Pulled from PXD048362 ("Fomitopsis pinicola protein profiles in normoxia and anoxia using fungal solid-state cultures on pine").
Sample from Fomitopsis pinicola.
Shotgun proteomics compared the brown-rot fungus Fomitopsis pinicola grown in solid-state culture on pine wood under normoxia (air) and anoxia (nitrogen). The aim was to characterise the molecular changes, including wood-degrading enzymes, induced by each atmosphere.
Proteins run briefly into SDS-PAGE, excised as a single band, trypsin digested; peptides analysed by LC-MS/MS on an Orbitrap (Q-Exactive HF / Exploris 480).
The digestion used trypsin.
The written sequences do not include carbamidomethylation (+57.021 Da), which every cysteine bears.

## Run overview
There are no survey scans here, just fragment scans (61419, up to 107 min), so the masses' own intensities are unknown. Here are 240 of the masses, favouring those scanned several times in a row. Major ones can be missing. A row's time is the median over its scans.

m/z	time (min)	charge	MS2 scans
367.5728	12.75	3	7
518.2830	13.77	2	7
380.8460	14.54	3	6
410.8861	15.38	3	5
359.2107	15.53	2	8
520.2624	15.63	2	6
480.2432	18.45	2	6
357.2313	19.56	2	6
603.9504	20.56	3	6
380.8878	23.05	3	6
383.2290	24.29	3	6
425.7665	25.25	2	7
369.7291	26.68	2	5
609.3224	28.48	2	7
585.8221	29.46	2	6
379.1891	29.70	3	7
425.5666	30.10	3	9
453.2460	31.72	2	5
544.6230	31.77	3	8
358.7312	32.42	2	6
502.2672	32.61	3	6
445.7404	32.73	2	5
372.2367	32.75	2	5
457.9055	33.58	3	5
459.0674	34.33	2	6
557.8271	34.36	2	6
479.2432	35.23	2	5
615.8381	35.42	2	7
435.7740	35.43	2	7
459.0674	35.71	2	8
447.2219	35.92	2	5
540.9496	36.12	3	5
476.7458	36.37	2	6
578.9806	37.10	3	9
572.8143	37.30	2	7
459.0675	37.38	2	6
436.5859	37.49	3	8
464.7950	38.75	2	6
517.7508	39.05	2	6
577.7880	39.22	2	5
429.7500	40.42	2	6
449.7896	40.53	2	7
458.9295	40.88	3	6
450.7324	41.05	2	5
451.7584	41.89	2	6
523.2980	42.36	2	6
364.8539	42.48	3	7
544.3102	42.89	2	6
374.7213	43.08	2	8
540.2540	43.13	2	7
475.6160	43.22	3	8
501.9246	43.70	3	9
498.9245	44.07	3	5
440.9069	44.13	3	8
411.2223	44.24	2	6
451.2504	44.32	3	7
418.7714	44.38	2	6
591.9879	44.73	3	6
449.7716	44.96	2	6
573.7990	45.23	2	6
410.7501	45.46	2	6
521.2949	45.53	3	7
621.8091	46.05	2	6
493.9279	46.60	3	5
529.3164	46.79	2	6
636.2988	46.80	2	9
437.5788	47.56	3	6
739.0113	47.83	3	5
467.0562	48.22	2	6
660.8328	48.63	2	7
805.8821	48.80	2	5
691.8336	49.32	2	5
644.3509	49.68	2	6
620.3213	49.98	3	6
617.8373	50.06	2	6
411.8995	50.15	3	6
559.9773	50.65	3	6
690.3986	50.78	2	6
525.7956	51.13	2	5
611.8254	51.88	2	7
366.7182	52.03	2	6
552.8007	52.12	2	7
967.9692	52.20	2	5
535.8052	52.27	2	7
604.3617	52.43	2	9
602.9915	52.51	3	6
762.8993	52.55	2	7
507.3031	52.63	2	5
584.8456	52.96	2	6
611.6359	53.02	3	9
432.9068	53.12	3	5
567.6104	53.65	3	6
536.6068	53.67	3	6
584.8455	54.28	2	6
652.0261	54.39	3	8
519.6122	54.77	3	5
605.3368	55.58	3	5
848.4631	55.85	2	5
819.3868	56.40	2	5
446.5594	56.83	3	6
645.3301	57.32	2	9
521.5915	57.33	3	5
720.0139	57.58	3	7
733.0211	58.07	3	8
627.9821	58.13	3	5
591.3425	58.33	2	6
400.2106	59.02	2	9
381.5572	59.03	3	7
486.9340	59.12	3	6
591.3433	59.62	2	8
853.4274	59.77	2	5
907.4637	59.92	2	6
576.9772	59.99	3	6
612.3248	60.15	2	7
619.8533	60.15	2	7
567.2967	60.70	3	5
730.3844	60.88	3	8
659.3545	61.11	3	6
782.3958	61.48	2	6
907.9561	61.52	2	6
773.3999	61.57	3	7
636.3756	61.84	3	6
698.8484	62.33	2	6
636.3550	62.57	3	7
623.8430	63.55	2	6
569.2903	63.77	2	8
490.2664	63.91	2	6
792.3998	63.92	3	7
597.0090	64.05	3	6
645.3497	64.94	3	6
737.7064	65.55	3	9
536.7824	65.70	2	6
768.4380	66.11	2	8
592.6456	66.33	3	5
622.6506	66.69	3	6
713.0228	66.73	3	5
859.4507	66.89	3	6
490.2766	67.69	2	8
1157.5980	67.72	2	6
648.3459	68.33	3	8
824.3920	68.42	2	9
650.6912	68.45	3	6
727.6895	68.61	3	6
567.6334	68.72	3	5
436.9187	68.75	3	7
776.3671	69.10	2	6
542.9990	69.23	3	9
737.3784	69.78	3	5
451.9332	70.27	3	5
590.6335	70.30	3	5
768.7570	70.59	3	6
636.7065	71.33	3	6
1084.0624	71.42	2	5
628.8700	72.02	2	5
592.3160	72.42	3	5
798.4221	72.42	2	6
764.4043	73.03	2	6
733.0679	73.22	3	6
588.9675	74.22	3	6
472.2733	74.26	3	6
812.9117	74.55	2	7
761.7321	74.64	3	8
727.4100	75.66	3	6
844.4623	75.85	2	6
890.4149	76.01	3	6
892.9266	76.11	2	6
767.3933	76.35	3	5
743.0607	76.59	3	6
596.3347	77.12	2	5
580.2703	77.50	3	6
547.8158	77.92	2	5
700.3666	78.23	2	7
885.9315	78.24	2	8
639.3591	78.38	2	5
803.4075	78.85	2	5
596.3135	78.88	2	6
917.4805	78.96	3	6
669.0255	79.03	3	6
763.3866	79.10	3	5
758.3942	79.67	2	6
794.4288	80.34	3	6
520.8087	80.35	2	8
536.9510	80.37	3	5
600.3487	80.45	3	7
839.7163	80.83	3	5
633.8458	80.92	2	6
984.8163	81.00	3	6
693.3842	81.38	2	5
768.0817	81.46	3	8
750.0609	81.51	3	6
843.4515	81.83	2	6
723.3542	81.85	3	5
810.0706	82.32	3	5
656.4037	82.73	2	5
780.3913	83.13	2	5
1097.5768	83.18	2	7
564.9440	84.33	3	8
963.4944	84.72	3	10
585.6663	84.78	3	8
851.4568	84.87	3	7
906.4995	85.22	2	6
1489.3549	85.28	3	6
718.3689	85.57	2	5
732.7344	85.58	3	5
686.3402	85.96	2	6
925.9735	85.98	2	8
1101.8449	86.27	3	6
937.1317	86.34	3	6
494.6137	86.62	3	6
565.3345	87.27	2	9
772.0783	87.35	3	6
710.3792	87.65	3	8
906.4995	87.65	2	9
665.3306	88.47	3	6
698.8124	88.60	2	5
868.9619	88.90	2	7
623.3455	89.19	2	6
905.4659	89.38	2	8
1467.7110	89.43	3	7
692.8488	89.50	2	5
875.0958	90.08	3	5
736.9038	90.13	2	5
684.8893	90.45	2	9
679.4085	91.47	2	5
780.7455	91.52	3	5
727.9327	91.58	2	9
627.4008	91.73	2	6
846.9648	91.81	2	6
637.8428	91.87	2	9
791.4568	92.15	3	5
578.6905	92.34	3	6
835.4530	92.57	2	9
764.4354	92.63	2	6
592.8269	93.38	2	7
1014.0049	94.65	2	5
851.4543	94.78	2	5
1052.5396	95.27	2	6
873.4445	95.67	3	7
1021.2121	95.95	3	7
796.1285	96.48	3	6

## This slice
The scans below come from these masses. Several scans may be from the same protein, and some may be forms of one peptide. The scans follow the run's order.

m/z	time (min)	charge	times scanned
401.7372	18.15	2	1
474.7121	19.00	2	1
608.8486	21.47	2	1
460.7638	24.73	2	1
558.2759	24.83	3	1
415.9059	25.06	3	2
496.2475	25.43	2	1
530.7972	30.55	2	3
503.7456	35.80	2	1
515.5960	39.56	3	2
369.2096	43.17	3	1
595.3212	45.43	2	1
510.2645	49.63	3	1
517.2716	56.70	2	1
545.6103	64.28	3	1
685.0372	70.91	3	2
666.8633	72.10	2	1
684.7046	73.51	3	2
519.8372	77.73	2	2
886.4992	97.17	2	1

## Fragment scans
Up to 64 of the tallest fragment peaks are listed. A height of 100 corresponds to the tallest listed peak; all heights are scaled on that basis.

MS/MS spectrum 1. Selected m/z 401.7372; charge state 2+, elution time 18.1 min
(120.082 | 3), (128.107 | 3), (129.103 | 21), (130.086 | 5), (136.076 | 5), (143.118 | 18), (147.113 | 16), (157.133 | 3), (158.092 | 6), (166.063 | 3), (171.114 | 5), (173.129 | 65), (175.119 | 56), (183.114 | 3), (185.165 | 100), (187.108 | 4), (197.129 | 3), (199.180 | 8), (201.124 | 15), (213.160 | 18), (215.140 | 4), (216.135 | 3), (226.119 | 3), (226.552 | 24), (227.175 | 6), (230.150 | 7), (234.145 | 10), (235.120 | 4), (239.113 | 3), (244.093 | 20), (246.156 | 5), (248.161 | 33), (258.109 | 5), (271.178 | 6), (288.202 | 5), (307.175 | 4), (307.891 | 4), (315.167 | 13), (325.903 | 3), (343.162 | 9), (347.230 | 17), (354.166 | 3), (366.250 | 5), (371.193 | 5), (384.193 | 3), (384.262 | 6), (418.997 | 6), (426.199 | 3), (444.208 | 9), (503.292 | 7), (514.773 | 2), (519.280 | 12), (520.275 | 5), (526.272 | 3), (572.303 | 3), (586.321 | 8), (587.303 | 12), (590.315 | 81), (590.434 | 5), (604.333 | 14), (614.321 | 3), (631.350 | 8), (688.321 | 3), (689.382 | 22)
Assigned peaks: y1-H2O (129.10); y1-NH3 (130.09); int(VA-CO) (143.12); y1 (147.11); int(VA) (171.11); int(VT-CO) (173.13); int(VT-H2O) (183.11); a2 (185.17); int(VT) (201.12); b2 (213.16); y2-H2O (230.15); int(AGD) (244.09); y2 (248.16); int(VAGD) (343.16); y3 (347.23); y5 (519.28); y6-H2O (572.30); y6 (590.32); y7 (689.38)
Call: LVAGDVTK (very high, 99%)
From: Protein kinase domain-containing protein (FOMPIDRAFT_1170595, S8DKX1, Fomitopsis schrenkii)

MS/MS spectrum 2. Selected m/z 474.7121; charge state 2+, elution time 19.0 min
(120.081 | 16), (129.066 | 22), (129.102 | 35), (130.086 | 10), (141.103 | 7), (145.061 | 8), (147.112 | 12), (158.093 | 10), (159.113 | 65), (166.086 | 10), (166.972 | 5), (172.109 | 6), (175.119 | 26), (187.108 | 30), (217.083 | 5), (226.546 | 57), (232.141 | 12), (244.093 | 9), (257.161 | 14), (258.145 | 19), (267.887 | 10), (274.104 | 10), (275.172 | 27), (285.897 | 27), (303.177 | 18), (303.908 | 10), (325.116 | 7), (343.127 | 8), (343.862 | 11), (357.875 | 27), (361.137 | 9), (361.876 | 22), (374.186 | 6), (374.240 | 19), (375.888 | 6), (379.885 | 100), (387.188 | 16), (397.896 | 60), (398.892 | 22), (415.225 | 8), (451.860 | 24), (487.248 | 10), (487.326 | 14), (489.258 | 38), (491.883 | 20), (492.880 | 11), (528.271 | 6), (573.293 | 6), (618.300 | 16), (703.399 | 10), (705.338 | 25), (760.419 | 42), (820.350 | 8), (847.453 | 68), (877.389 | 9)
Assigned peaks: b2 (129.07); y1-NH3 (158.09); y1 (175.12); y2 (232.14); b3 (244.09); y3 (303.18); y4 (489.26); y5 (618.30); y6 (705.34); y7 (820.35); y8 (877.39)
Call: AGDSEWAGR (very high, 99%)
From: F-box domain-containing protein (FOMPIDRAFT_1025219, S8DUP3, Fomitopsis schrenkii)
Likely co-fragmented peptide: VSGSELVQK, 2+, precursor 473.76. Ions: y1 (147.11); b2 (187.11); y2 (275.17); y3 (374.24); y4 (487.33); b6 (573.29); y6 (703.40); y7 (760.42); y8 (847.45)

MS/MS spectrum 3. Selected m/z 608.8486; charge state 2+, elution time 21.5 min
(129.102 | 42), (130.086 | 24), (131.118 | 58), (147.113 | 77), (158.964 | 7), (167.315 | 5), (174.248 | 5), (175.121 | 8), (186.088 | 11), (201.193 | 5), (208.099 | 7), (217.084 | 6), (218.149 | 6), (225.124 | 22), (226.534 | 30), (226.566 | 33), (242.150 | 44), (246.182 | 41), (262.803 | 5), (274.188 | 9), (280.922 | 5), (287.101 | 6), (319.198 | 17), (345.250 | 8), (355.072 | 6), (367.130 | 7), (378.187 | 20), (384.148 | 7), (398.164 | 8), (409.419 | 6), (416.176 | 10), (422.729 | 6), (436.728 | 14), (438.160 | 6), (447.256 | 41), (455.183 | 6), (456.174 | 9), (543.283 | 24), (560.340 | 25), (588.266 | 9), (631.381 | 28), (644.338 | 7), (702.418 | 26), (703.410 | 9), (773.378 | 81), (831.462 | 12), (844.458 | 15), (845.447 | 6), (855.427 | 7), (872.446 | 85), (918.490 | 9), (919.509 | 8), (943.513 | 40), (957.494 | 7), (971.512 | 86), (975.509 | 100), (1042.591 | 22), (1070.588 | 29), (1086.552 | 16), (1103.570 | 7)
Assigned peaks: y1-H2O (129.10); y1-NH3 (130.09); y1 (147.11); y2 (246.18); y3 (345.25); b7-H2O^2 (378.19); b8^2 (436.73); b5 (543.28); b6 (644.34); b7 (773.38); b8-NH3 (855.43); b8 (872.45); b9 (971.51); y10-H2O (1042.59); b10 (1070.59)
Call: RGTEVTEVVVK (very high, 99%)
From: Protein kinase domain-containing protein (FOMPIDRAFT_1170595, S8DKX1, Fomitopsis schrenkii)
Likely co-fragmented peptide: IQGSEAAIGATAK, 2+, precursor 608.83. Ions: y2 (218.15); b2 (242.15); y3 (319.20); y5 (447.26); y6 (560.34); y7 (631.38); y8 (702.42); y9 (831.46); y10 (918.49); y11 (975.51); y12 (1103.57)

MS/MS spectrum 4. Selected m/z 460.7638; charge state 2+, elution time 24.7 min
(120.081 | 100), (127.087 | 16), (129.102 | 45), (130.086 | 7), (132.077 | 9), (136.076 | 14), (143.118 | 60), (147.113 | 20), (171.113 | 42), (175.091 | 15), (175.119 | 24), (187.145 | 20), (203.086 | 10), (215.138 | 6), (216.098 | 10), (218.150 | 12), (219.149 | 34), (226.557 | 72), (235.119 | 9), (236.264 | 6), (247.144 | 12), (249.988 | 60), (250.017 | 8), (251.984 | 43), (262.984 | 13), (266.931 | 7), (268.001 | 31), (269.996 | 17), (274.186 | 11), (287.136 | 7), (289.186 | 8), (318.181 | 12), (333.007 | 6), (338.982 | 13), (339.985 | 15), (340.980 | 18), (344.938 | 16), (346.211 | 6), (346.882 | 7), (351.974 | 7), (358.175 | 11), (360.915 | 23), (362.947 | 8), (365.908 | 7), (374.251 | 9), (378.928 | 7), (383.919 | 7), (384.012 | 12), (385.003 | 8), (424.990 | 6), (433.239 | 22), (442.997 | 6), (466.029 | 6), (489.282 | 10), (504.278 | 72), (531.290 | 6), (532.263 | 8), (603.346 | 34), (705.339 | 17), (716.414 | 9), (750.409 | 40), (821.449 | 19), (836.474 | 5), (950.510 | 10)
Assigned peaks: Imm-F (120.08); y1-H2O (129.10); y1-NH3 (130.09); a2 (143.12); y1 (147.11); b2 (171.11); int(ASG) (216.10); y2 (218.15); int(ASGA) (287.14); y3 (289.19); b3 (318.18); y4 (346.21); y5 (433.24); y6 (504.28); y7 (603.35); y8 (750.41); y9 (821.45)
Call: VAFVASGAAK (very high, 99%)
From: 6-phosphogluconolactonase (FOMPIDRAFT_1021894, S8EG97, Fomitopsis schrenkii)

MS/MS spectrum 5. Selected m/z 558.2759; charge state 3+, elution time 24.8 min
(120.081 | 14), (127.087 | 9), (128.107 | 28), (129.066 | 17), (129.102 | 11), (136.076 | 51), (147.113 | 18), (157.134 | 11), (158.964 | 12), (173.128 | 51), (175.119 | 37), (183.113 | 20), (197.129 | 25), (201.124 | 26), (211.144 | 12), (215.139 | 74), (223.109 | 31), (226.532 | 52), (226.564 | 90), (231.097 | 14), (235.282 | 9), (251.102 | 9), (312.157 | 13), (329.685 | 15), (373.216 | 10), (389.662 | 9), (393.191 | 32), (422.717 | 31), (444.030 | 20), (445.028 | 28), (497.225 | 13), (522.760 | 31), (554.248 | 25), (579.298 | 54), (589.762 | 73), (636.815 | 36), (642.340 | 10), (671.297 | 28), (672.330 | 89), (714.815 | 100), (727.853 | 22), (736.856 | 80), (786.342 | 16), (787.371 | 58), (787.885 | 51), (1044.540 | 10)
Assigned peaks: a2 (173.13); y1 (175.12); b2-H2O (183.11); b2 (201.12); b3-H2O (312.16); y5^2 (329.69); y3 (373.22); y7^2 (422.72); y9^2 (522.76); y10^2 (579.30); y11^2 (636.82); y12^2 (672.33); y13-H2O^2 (727.85); y13^2 (736.86); y14^2 (787.37)
Call: VTEADIAEGEERPTR (very high, 99%)
From: F-box domain-containing protein (FOMPIDRAFT_1025219, S8DUP3, Fomitopsis schrenkii)

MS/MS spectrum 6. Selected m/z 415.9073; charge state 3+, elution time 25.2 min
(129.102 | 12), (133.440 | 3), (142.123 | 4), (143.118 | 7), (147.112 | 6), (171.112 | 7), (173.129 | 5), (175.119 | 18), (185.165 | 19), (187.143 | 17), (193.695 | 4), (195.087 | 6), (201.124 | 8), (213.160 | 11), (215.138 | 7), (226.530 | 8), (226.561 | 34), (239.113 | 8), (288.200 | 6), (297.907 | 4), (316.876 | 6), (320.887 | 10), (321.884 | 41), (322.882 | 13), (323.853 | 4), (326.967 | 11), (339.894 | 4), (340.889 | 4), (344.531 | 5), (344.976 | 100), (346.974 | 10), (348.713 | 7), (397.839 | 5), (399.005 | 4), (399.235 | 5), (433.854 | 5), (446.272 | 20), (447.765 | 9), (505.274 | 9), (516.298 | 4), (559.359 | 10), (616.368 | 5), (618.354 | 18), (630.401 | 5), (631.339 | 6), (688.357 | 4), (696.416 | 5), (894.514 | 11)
Assigned peaks: y1 (175.12); a2 (187.14); b2 (215.14); y2 (288.20); y9^3 (344.53); y6^2 (348.71); y7^2 (399.24); y4 (446.27); y8^2 (447.77); y9^2 (516.30); y5 (559.36); y6 (696.42); y8 (894.51)
Call: LTHPTHIASLR (very high, 99%)
From: Protein kinase domain-containing protein (FOMPIDRAFT_1170595, S8DKX1, Fomitopsis schrenkii)

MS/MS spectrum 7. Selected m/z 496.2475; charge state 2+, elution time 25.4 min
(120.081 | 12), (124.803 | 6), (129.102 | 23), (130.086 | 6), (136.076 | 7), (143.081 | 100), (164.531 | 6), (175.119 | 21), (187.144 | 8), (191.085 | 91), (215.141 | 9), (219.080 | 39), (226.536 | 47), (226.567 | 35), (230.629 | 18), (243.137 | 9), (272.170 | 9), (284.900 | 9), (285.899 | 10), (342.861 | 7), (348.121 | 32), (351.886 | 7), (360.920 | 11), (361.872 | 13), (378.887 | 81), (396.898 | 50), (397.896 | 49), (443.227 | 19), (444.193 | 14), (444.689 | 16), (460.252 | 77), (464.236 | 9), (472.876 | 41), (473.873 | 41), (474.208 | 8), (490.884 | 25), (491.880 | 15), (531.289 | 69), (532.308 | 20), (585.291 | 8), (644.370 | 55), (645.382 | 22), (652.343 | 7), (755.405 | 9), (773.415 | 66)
Assigned peaks: y1 (175.12); a2 (191.09); b2 (219.08); y4^2 (230.63); b3 (348.12); y4-NH3 (443.23); y4 (460.25); y5 (531.29); y6 (644.37); y7-H2O (755.41); y7 (773.42)
Call: SMELAPSTR (very high, 99%)
From: Protein kinase domain-containing protein (FOMPIDRAFT_1170595, S8DKX1, Fomitopsis schrenkii)

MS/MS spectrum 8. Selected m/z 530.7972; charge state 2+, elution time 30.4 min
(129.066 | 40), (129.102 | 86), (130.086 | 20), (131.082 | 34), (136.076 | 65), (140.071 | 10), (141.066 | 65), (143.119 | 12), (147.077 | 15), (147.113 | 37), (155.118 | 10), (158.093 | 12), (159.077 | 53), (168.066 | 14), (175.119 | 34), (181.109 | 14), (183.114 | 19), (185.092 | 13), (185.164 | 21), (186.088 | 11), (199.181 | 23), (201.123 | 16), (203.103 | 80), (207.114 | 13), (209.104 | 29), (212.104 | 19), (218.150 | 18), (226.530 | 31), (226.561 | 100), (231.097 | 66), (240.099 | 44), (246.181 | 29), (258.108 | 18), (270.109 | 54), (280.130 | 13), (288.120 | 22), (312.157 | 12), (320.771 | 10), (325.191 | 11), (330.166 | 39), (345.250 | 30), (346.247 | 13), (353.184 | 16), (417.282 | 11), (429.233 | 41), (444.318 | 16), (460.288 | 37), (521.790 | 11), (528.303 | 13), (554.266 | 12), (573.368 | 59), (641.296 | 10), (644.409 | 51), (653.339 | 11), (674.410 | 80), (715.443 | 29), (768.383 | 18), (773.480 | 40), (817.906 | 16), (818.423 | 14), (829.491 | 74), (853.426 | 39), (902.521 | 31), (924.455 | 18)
Against scan 3, this peptide measures about 156.10 Da lighter. Recurring here: that scan's y1, y2 and y3.
Assigned peaks: y1-H2O (129.10); y1-NH3 (130.09); a2 (131.08); b2-H2O (141.07); y1 (147.11); b2 (159.08); y2 (246.18); b3-H2O (270.11); b3 (288.12); int(TEV-H2O) (312.16); int(TEV) (330.17); y3 (345.25); int(VTEV) (429.23); y4 (444.32); prec-H2O^2 (521.79); y5 (573.37); y6 (674.41); y7 (773.48); y8 (902.52)
Call: GTEVTEVVVK (very high, 99%)
From: Protein kinase domain-containing protein (FOMPIDRAFT_1170595, S8DKX1, Fomitopsis schrenkii)

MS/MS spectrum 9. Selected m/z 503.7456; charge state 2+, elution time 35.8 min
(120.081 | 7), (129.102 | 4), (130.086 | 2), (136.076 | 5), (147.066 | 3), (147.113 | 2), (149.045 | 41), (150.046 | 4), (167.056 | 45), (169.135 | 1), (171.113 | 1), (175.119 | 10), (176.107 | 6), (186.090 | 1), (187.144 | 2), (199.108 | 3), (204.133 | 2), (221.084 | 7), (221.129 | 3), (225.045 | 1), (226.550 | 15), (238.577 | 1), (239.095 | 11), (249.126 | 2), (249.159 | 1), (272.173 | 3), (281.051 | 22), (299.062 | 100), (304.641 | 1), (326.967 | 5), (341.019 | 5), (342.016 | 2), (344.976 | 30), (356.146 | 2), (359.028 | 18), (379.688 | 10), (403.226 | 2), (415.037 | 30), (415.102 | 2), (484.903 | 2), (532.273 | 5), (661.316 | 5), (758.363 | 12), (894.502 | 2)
Assigned peaks: Imm-F (120.08); y1 (175.12); a2 (221.13); b2 (249.13); y6^2 (379.69); y3 (403.23); y4 (532.27); y5 (661.32); y6 (758.36)
Call: FTPEELDR (high, 90%)
From: Protein kinase domain-containing protein (FOMPIDRAFT_1170595, S8DKX1, Fomitopsis schrenkii)

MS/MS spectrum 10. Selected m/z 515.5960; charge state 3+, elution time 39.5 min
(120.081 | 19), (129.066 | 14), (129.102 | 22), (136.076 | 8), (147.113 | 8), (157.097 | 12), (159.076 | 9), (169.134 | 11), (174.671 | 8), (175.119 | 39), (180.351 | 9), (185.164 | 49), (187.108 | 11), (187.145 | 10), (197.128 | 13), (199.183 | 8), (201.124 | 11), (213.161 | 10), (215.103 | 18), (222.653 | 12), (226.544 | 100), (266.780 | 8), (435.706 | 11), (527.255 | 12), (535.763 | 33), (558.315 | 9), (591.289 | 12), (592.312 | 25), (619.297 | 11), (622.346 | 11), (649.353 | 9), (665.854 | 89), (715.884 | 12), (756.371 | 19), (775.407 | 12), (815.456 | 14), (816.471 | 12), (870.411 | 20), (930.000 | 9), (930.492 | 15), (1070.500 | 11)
Assigned peaks: y1 (175.12); y7^2 (435.71); y9-NH3^2 (527.26); y9^2 (535.76); y10^2 (592.31); y5 (619.30); y6 (756.37); y7 (870.41)
Call: M[+15.9949]TLLSLNHDTVER (very high, 99%)
From: F-box domain-containing protein (FOMPIDRAFT_1025219, S8DUP3, Fomitopsis schrenkii)

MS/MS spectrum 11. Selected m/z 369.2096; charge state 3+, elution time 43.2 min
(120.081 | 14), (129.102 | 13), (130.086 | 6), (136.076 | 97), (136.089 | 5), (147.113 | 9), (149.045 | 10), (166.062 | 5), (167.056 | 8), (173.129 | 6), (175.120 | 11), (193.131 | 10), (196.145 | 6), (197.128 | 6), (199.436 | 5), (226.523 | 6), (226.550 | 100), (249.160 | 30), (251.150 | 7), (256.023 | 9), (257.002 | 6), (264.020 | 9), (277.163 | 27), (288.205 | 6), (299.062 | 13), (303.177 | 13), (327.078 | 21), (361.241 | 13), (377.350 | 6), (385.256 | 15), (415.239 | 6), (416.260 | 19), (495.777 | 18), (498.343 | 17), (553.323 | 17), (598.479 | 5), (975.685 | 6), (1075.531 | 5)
Assigned peaks: Imm-Y (136.08); y1 (175.12); a2 (249.16); y5^2 (277.16); y3 (303.18); y7^2 (415.24); y4 (416.26); y5 (553.32)
Call: YIYLHIGAR (very high, 99%)
From: F-box domain-containing protein (FOMPIDRAFT_1025219, S8DUP3, Fomitopsis schrenkii)

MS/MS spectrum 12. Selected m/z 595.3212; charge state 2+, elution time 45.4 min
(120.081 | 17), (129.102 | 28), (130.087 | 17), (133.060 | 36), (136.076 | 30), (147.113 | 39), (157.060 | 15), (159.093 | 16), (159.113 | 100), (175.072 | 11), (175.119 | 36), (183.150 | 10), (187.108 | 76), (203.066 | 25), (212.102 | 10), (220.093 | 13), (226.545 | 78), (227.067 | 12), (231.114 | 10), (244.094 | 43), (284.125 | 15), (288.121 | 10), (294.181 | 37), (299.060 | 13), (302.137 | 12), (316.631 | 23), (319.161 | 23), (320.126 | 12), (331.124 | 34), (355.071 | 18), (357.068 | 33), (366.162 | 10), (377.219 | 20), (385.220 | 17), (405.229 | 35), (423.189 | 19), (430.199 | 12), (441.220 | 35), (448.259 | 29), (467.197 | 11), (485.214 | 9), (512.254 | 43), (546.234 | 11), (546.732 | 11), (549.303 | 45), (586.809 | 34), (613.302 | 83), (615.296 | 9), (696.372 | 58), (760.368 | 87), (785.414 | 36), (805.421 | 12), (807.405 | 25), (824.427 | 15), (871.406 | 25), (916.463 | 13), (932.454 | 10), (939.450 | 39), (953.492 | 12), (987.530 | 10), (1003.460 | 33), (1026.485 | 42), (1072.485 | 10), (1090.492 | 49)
Assigned peaks: y1 (175.12); b3 (385.22); y3 (405.23); prec-NH3^2 (586.81); b7 (785.41); y7 (805.42); b8 (916.46)
Call: RIDALTDMVR (high, 90%)
From: Protein kinase domain-containing protein (FOMPIDRAFT_1170595, S8DKX1, Fomitopsis schrenkii)
Likely co-fragmented peptide: VSDQFTAM[+15.9949]FK, 2+, precursor 595.28. Ions: y1 (147.11); b2 (187.11); y2 (294.18); b3 (302.14); y3 (441.22); y4 (512.25); y5 (613.30); y6 (760.37); y8 (1003.46); y9 (1090.49)

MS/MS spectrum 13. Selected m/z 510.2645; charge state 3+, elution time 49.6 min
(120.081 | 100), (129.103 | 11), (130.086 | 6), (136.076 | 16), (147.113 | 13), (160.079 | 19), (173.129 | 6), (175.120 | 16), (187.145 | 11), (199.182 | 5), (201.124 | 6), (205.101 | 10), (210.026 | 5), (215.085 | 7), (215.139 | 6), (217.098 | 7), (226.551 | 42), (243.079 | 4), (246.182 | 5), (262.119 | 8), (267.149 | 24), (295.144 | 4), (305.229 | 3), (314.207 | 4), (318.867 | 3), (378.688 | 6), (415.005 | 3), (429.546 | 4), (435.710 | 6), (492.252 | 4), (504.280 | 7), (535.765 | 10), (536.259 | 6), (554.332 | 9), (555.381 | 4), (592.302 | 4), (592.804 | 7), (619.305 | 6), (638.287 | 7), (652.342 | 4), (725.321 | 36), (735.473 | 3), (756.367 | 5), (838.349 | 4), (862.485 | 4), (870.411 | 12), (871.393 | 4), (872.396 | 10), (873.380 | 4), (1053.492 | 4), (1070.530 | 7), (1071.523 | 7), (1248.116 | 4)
Compared with scan 10, the neutral mass is about 15.99 Da lighter. The peaks in common include that scan's y1, y5, y6, y7, y7^2 and y9^2.
Assigned peaks: y1 (175.12); a2 (205.10); b2-H2O (215.09); y6^2 (378.69); y7^2 (435.71); y8^2 (492.25); y4 (504.28); y9^2 (535.77); y5 (619.31); y6 (756.37); y7 (870.41); y9-NH3 (1053.49); y9 (1070.53)
Call: MTLLSLNHDTVER (very high, 99%)
From: F-box domain-containing protein (FOMPIDRAFT_1025219, S8DUP3, Fomitopsis schrenkii)

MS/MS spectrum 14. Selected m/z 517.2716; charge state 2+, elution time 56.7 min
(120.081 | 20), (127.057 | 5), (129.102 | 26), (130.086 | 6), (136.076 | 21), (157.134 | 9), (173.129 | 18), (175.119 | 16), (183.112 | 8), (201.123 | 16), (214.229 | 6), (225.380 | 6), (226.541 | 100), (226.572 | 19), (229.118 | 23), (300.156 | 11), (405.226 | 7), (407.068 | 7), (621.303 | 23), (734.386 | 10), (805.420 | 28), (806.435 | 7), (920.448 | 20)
Against scan 12, this peptide measures about 156.10 Da lighter. Shared peaks include scan 12's y1, y3 and y7. Shifted by that mass: scan 12's b3 to 229.12 (b2 here).
Assigned peaks: y1 (175.12); a2 (201.12); b2 (229.12); b3 (300.16); y3 (405.23); y5 (621.30); y6 (734.39); y7 (805.42); y8 (920.45)
Call: IDALTDMVR (very high, 99%)
From: Protein kinase domain-containing protein (FOMPIDRAFT_1170595, S8DKX1, Fomitopsis schrenkii)

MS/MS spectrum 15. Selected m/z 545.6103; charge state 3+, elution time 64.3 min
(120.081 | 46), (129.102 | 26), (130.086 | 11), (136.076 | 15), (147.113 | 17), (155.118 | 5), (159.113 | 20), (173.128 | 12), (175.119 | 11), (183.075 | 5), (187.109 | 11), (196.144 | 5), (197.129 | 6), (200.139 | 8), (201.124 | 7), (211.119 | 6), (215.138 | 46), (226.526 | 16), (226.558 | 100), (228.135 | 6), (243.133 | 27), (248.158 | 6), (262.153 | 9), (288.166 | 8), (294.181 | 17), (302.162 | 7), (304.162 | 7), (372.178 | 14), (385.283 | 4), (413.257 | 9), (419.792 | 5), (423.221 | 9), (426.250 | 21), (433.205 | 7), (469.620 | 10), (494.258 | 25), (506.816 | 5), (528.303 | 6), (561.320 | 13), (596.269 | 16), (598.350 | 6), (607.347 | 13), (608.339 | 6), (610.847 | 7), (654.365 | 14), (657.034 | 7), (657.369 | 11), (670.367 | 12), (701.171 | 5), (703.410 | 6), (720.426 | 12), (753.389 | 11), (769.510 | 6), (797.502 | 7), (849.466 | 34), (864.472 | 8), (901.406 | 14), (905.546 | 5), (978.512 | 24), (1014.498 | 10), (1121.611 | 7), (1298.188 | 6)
Assigned peaks: Imm-F (120.08); Imm-Y (136.08); y1 (175.12); y2 (304.16); y3 (433.21); y4 (596.27); y7 (901.41); y8 (1014.50)
Call: QLEIHLGTFYEER (very high, 99%)
From: F-box domain-containing protein (FOMPIDRAFT_1025219, S8DUP3, Fomitopsis schrenkii)
Likely co-fragmented peptide: LEELIAFEK, 2+, precursor 546.30. Ions: y1 (147.11); b2 (243.13); b3 (372.18); y3 (423.22); y4 (494.26); y5 (607.35); y6 (720.43); y8 (978.51)

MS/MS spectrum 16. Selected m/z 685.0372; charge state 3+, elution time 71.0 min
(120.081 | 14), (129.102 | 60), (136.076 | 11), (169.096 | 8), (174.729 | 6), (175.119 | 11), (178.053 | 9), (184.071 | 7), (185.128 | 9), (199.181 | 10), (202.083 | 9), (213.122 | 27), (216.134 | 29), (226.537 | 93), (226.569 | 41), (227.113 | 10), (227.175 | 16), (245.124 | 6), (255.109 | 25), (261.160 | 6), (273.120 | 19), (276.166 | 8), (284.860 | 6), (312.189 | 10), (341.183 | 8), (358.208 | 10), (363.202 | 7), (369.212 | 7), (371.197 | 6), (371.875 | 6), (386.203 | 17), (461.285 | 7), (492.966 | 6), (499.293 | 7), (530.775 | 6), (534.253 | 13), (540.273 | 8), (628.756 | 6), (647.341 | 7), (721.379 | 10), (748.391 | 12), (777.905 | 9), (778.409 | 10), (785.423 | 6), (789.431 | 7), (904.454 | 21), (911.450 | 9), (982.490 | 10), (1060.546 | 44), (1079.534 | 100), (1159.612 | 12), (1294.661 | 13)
Assigned peaks: Imm-F (120.08); Imm-Y (136.08); y1 (175.12); b3-H2O (184.07); b3 (202.08); a4 (245.12); b4-H2O (255.11); b4 (273.12); y2 (276.17); a5 (358.21); int(FSK) (363.20); b5 (386.20); b6 (499.29); y4 (534.25); y9^2 (540.27); y5 (647.34); y12^2 (721.38); y6 (748.39); y13^2 (777.91); y13^2 iso1 (778.41); y7 (911.45); y8 (982.49); y9 (1079.53); y11 (1294.66)
Call: GGSAILLFSKPAYTIEETR (very high, 99%)
From: Uncharacterized protein (FOMPIDRAFT_1034256, S8FWT1, Fomitopsis schrenkii)

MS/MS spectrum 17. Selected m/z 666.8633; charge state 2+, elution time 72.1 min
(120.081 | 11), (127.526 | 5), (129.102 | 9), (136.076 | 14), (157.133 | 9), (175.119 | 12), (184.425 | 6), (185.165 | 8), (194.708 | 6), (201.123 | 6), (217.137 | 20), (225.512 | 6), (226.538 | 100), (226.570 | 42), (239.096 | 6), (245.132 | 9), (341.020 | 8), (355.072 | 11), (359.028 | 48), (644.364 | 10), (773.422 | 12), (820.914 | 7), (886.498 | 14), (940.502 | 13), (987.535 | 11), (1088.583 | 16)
Assigned peaks: y1 (175.12); a2 (217.14); b2 (245.13); y5 (644.36); y6 (773.42); y7 (886.50); y8 (987.54); y9 (1088.58)
Call: MLTTLEELNLR (very high, 99%)
From: F-box domain-containing protein (FOMPIDRAFT_1025219, S8DUP3, Fomitopsis schrenkii)

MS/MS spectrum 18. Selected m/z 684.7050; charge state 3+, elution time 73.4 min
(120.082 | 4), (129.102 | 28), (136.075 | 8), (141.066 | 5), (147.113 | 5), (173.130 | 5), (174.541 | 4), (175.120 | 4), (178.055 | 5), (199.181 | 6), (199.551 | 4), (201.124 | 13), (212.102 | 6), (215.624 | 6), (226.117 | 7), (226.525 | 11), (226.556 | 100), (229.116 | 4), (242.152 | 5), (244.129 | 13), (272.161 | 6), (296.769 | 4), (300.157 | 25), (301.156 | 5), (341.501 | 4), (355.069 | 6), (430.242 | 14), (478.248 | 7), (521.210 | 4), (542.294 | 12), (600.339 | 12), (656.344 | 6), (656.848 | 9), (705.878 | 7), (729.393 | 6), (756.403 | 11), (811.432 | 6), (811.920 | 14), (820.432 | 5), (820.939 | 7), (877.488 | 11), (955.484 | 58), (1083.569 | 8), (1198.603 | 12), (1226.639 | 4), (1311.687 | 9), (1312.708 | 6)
Assigned peaks: int(TV-CO) (173.13); y1 (175.12); int(TV) (201.12); y4^2 (215.62); int(DI) (229.12); int(DK) (244.13); y5^2 (272.16); b3 (300.16); y4 (430.24); y9^2 (478.25); y10^2 (542.29); y6 (600.34); y12^2 (656.34); y12^2 iso1 (656.85); y13^2 (705.88); y7 (729.39); y14^2 (756.40); y15-H2O^2 (811.43); b15^2 (811.92); y15^2 (820.43); y15^2 iso1 (820.94); y9 (955.48); y10 (1083.57); y11 (1198.60); y12 (1311.69)
Call: ADILQTVLDKPEEGLPASR (very high, 99%)
From: 6-phosphogluconolactonase (FOMPIDRAFT_1021894, S8EG97, Fomitopsis schrenkii)

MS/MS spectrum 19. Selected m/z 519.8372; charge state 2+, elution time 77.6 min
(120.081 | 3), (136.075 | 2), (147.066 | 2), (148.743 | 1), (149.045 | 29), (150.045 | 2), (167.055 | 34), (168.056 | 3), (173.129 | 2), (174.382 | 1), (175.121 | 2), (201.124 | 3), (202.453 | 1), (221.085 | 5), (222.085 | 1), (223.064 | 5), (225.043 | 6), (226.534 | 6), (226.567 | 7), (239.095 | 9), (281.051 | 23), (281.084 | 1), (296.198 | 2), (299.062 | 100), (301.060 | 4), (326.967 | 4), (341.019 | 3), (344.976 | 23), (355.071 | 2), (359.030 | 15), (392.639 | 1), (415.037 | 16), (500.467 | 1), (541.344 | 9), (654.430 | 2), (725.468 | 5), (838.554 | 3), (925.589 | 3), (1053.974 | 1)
Assigned peaks: a2 (173.13); y1 (175.12); b2 (201.12); b3-H2O (296.20); y5 (541.34); y6 (654.43); y7 (725.47); y8 (838.55); y9 (925.59)
Call: ISLAIPGLVR (high, 90%)
From: F-box domain-containing protein (FOMPIDRAFT_1025219, S8DUP3, Fomitopsis schrenkii)

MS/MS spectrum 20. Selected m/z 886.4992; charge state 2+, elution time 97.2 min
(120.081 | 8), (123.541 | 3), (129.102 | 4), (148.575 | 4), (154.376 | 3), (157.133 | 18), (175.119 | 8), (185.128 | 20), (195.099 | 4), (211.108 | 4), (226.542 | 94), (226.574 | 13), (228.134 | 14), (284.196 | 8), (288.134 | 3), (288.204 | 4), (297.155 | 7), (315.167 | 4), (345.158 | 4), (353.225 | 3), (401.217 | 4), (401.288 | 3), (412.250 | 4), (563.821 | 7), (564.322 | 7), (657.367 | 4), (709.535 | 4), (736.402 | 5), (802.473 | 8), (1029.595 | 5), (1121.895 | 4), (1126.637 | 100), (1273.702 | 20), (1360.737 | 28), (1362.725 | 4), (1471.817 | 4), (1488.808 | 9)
Assigned peaks: Imm-F (120.08); a2 (157.13); y1 (175.12); b2 (185.13); int(VQ) (228.13); b3 (284.20); y2 (288.20); int(VQS-H2O) (297.16); int(VQS) (315.17); y3 (401.29); b4 (412.25); y9^2 (563.82); y9^2 iso1 (564.32); y5-NH3 (657.37); y12-NH3^2 (736.40); y6 (802.47); y8 (1029.60); y9 (1126.64); y10 (1273.70); y11 (1360.74); y12 (1488.81)
Call: AIVQSFPNLQCLLLR (very high, 99%)
From: F-box domain-containing protein (FOMPIDRAFT_1025219, S8DUP3, Fomitopsis schrenkii)

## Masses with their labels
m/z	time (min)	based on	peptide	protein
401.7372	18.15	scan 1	LVAGDVTK	Protein kinase domain-containing protein (S8DKX1)
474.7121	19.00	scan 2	AGDSEWAGR	F-box domain-containing protein (S8DUP3)
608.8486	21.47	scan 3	RGTEVTEVVVK	Protein kinase domain-containing protein (S8DKX1)
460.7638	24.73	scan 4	VAFVASGAAK	6-phosphogluconolactonase (S8EG97)
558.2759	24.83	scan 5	VTEADIAEGEERPTR	F-box domain-containing protein (S8DUP3)
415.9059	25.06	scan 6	LTHPTHIASLR	Protein kinase domain-containing protein (S8DKX1)
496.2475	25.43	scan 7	SMELAPSTR	Protein kinase domain-containing protein (S8DKX1)
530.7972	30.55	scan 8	GTEVTEVVVK	Protein kinase domain-containing protein (S8DKX1)
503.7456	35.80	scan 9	FTPEELDR	Protein kinase domain-containing protein (S8DKX1)
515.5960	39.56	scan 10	M[+15.9949]TLLSLNHDTVER	F-box domain-containing protein (S8DUP3)
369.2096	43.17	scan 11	YIYLHIGAR	F-box domain-containing protein (S8DUP3)
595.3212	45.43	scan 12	RIDALTDMVR	Protein kinase domain-containing protein (S8DKX1)
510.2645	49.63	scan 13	MTLLSLNHDTVER	F-box domain-containing protein (S8DUP3)
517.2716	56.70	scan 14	IDALTDMVR	Protein kinase domain-containing protein (S8DKX1)
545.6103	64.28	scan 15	QLEIHLGTFYEER	F-box domain-containing protein (S8DUP3)
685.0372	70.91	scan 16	GGSAILLFSKPAYTIEETR	Uncharacterized protein (S8FWT1)
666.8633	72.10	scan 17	MLTTLEELNLR	F-box domain-containing protein (S8DUP3)
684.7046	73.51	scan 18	ADILQTVLDKPEEGLPASR	6-phosphogluconolactonase (S8EG97)
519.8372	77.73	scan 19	ISLAIPGLVR	F-box domain-containing protein (S8DUP3)
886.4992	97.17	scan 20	AIVQSFPNLQCLLLR	F-box domain-containing protein (S8DUP3)

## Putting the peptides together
- Scans 1, 3, 6, 7, 8, 9, 12 and 14: 8 peptides of Protein kinase domain-containing protein (FOMPIDRAFT_1170595, S8DKX1, Fomitopsis schrenkii). These scans cover residues 115-122, 140-149, 306-314, 362-369, 378-388 and 438-448 of its 535 residues.
- Scans 2, 5, 10, 11, 13, 15, 17, 19 and 20: 8 peptides of F-box domain-containing protein (FOMPIDRAFT_1025219, S8DUP3, Fomitopsis schrenkii). These scans cover residues 7-19, 79-101, 132-142, 218-247 and 395-412 of its 464 residues.
- Scans 4 and 18: 2 peptides of 6-phosphogluconolactonase (FOMPIDRAFT_1021894, S8EG97, Fomitopsis schrenkii). These scans cover residues 152-180 of its 210 residues.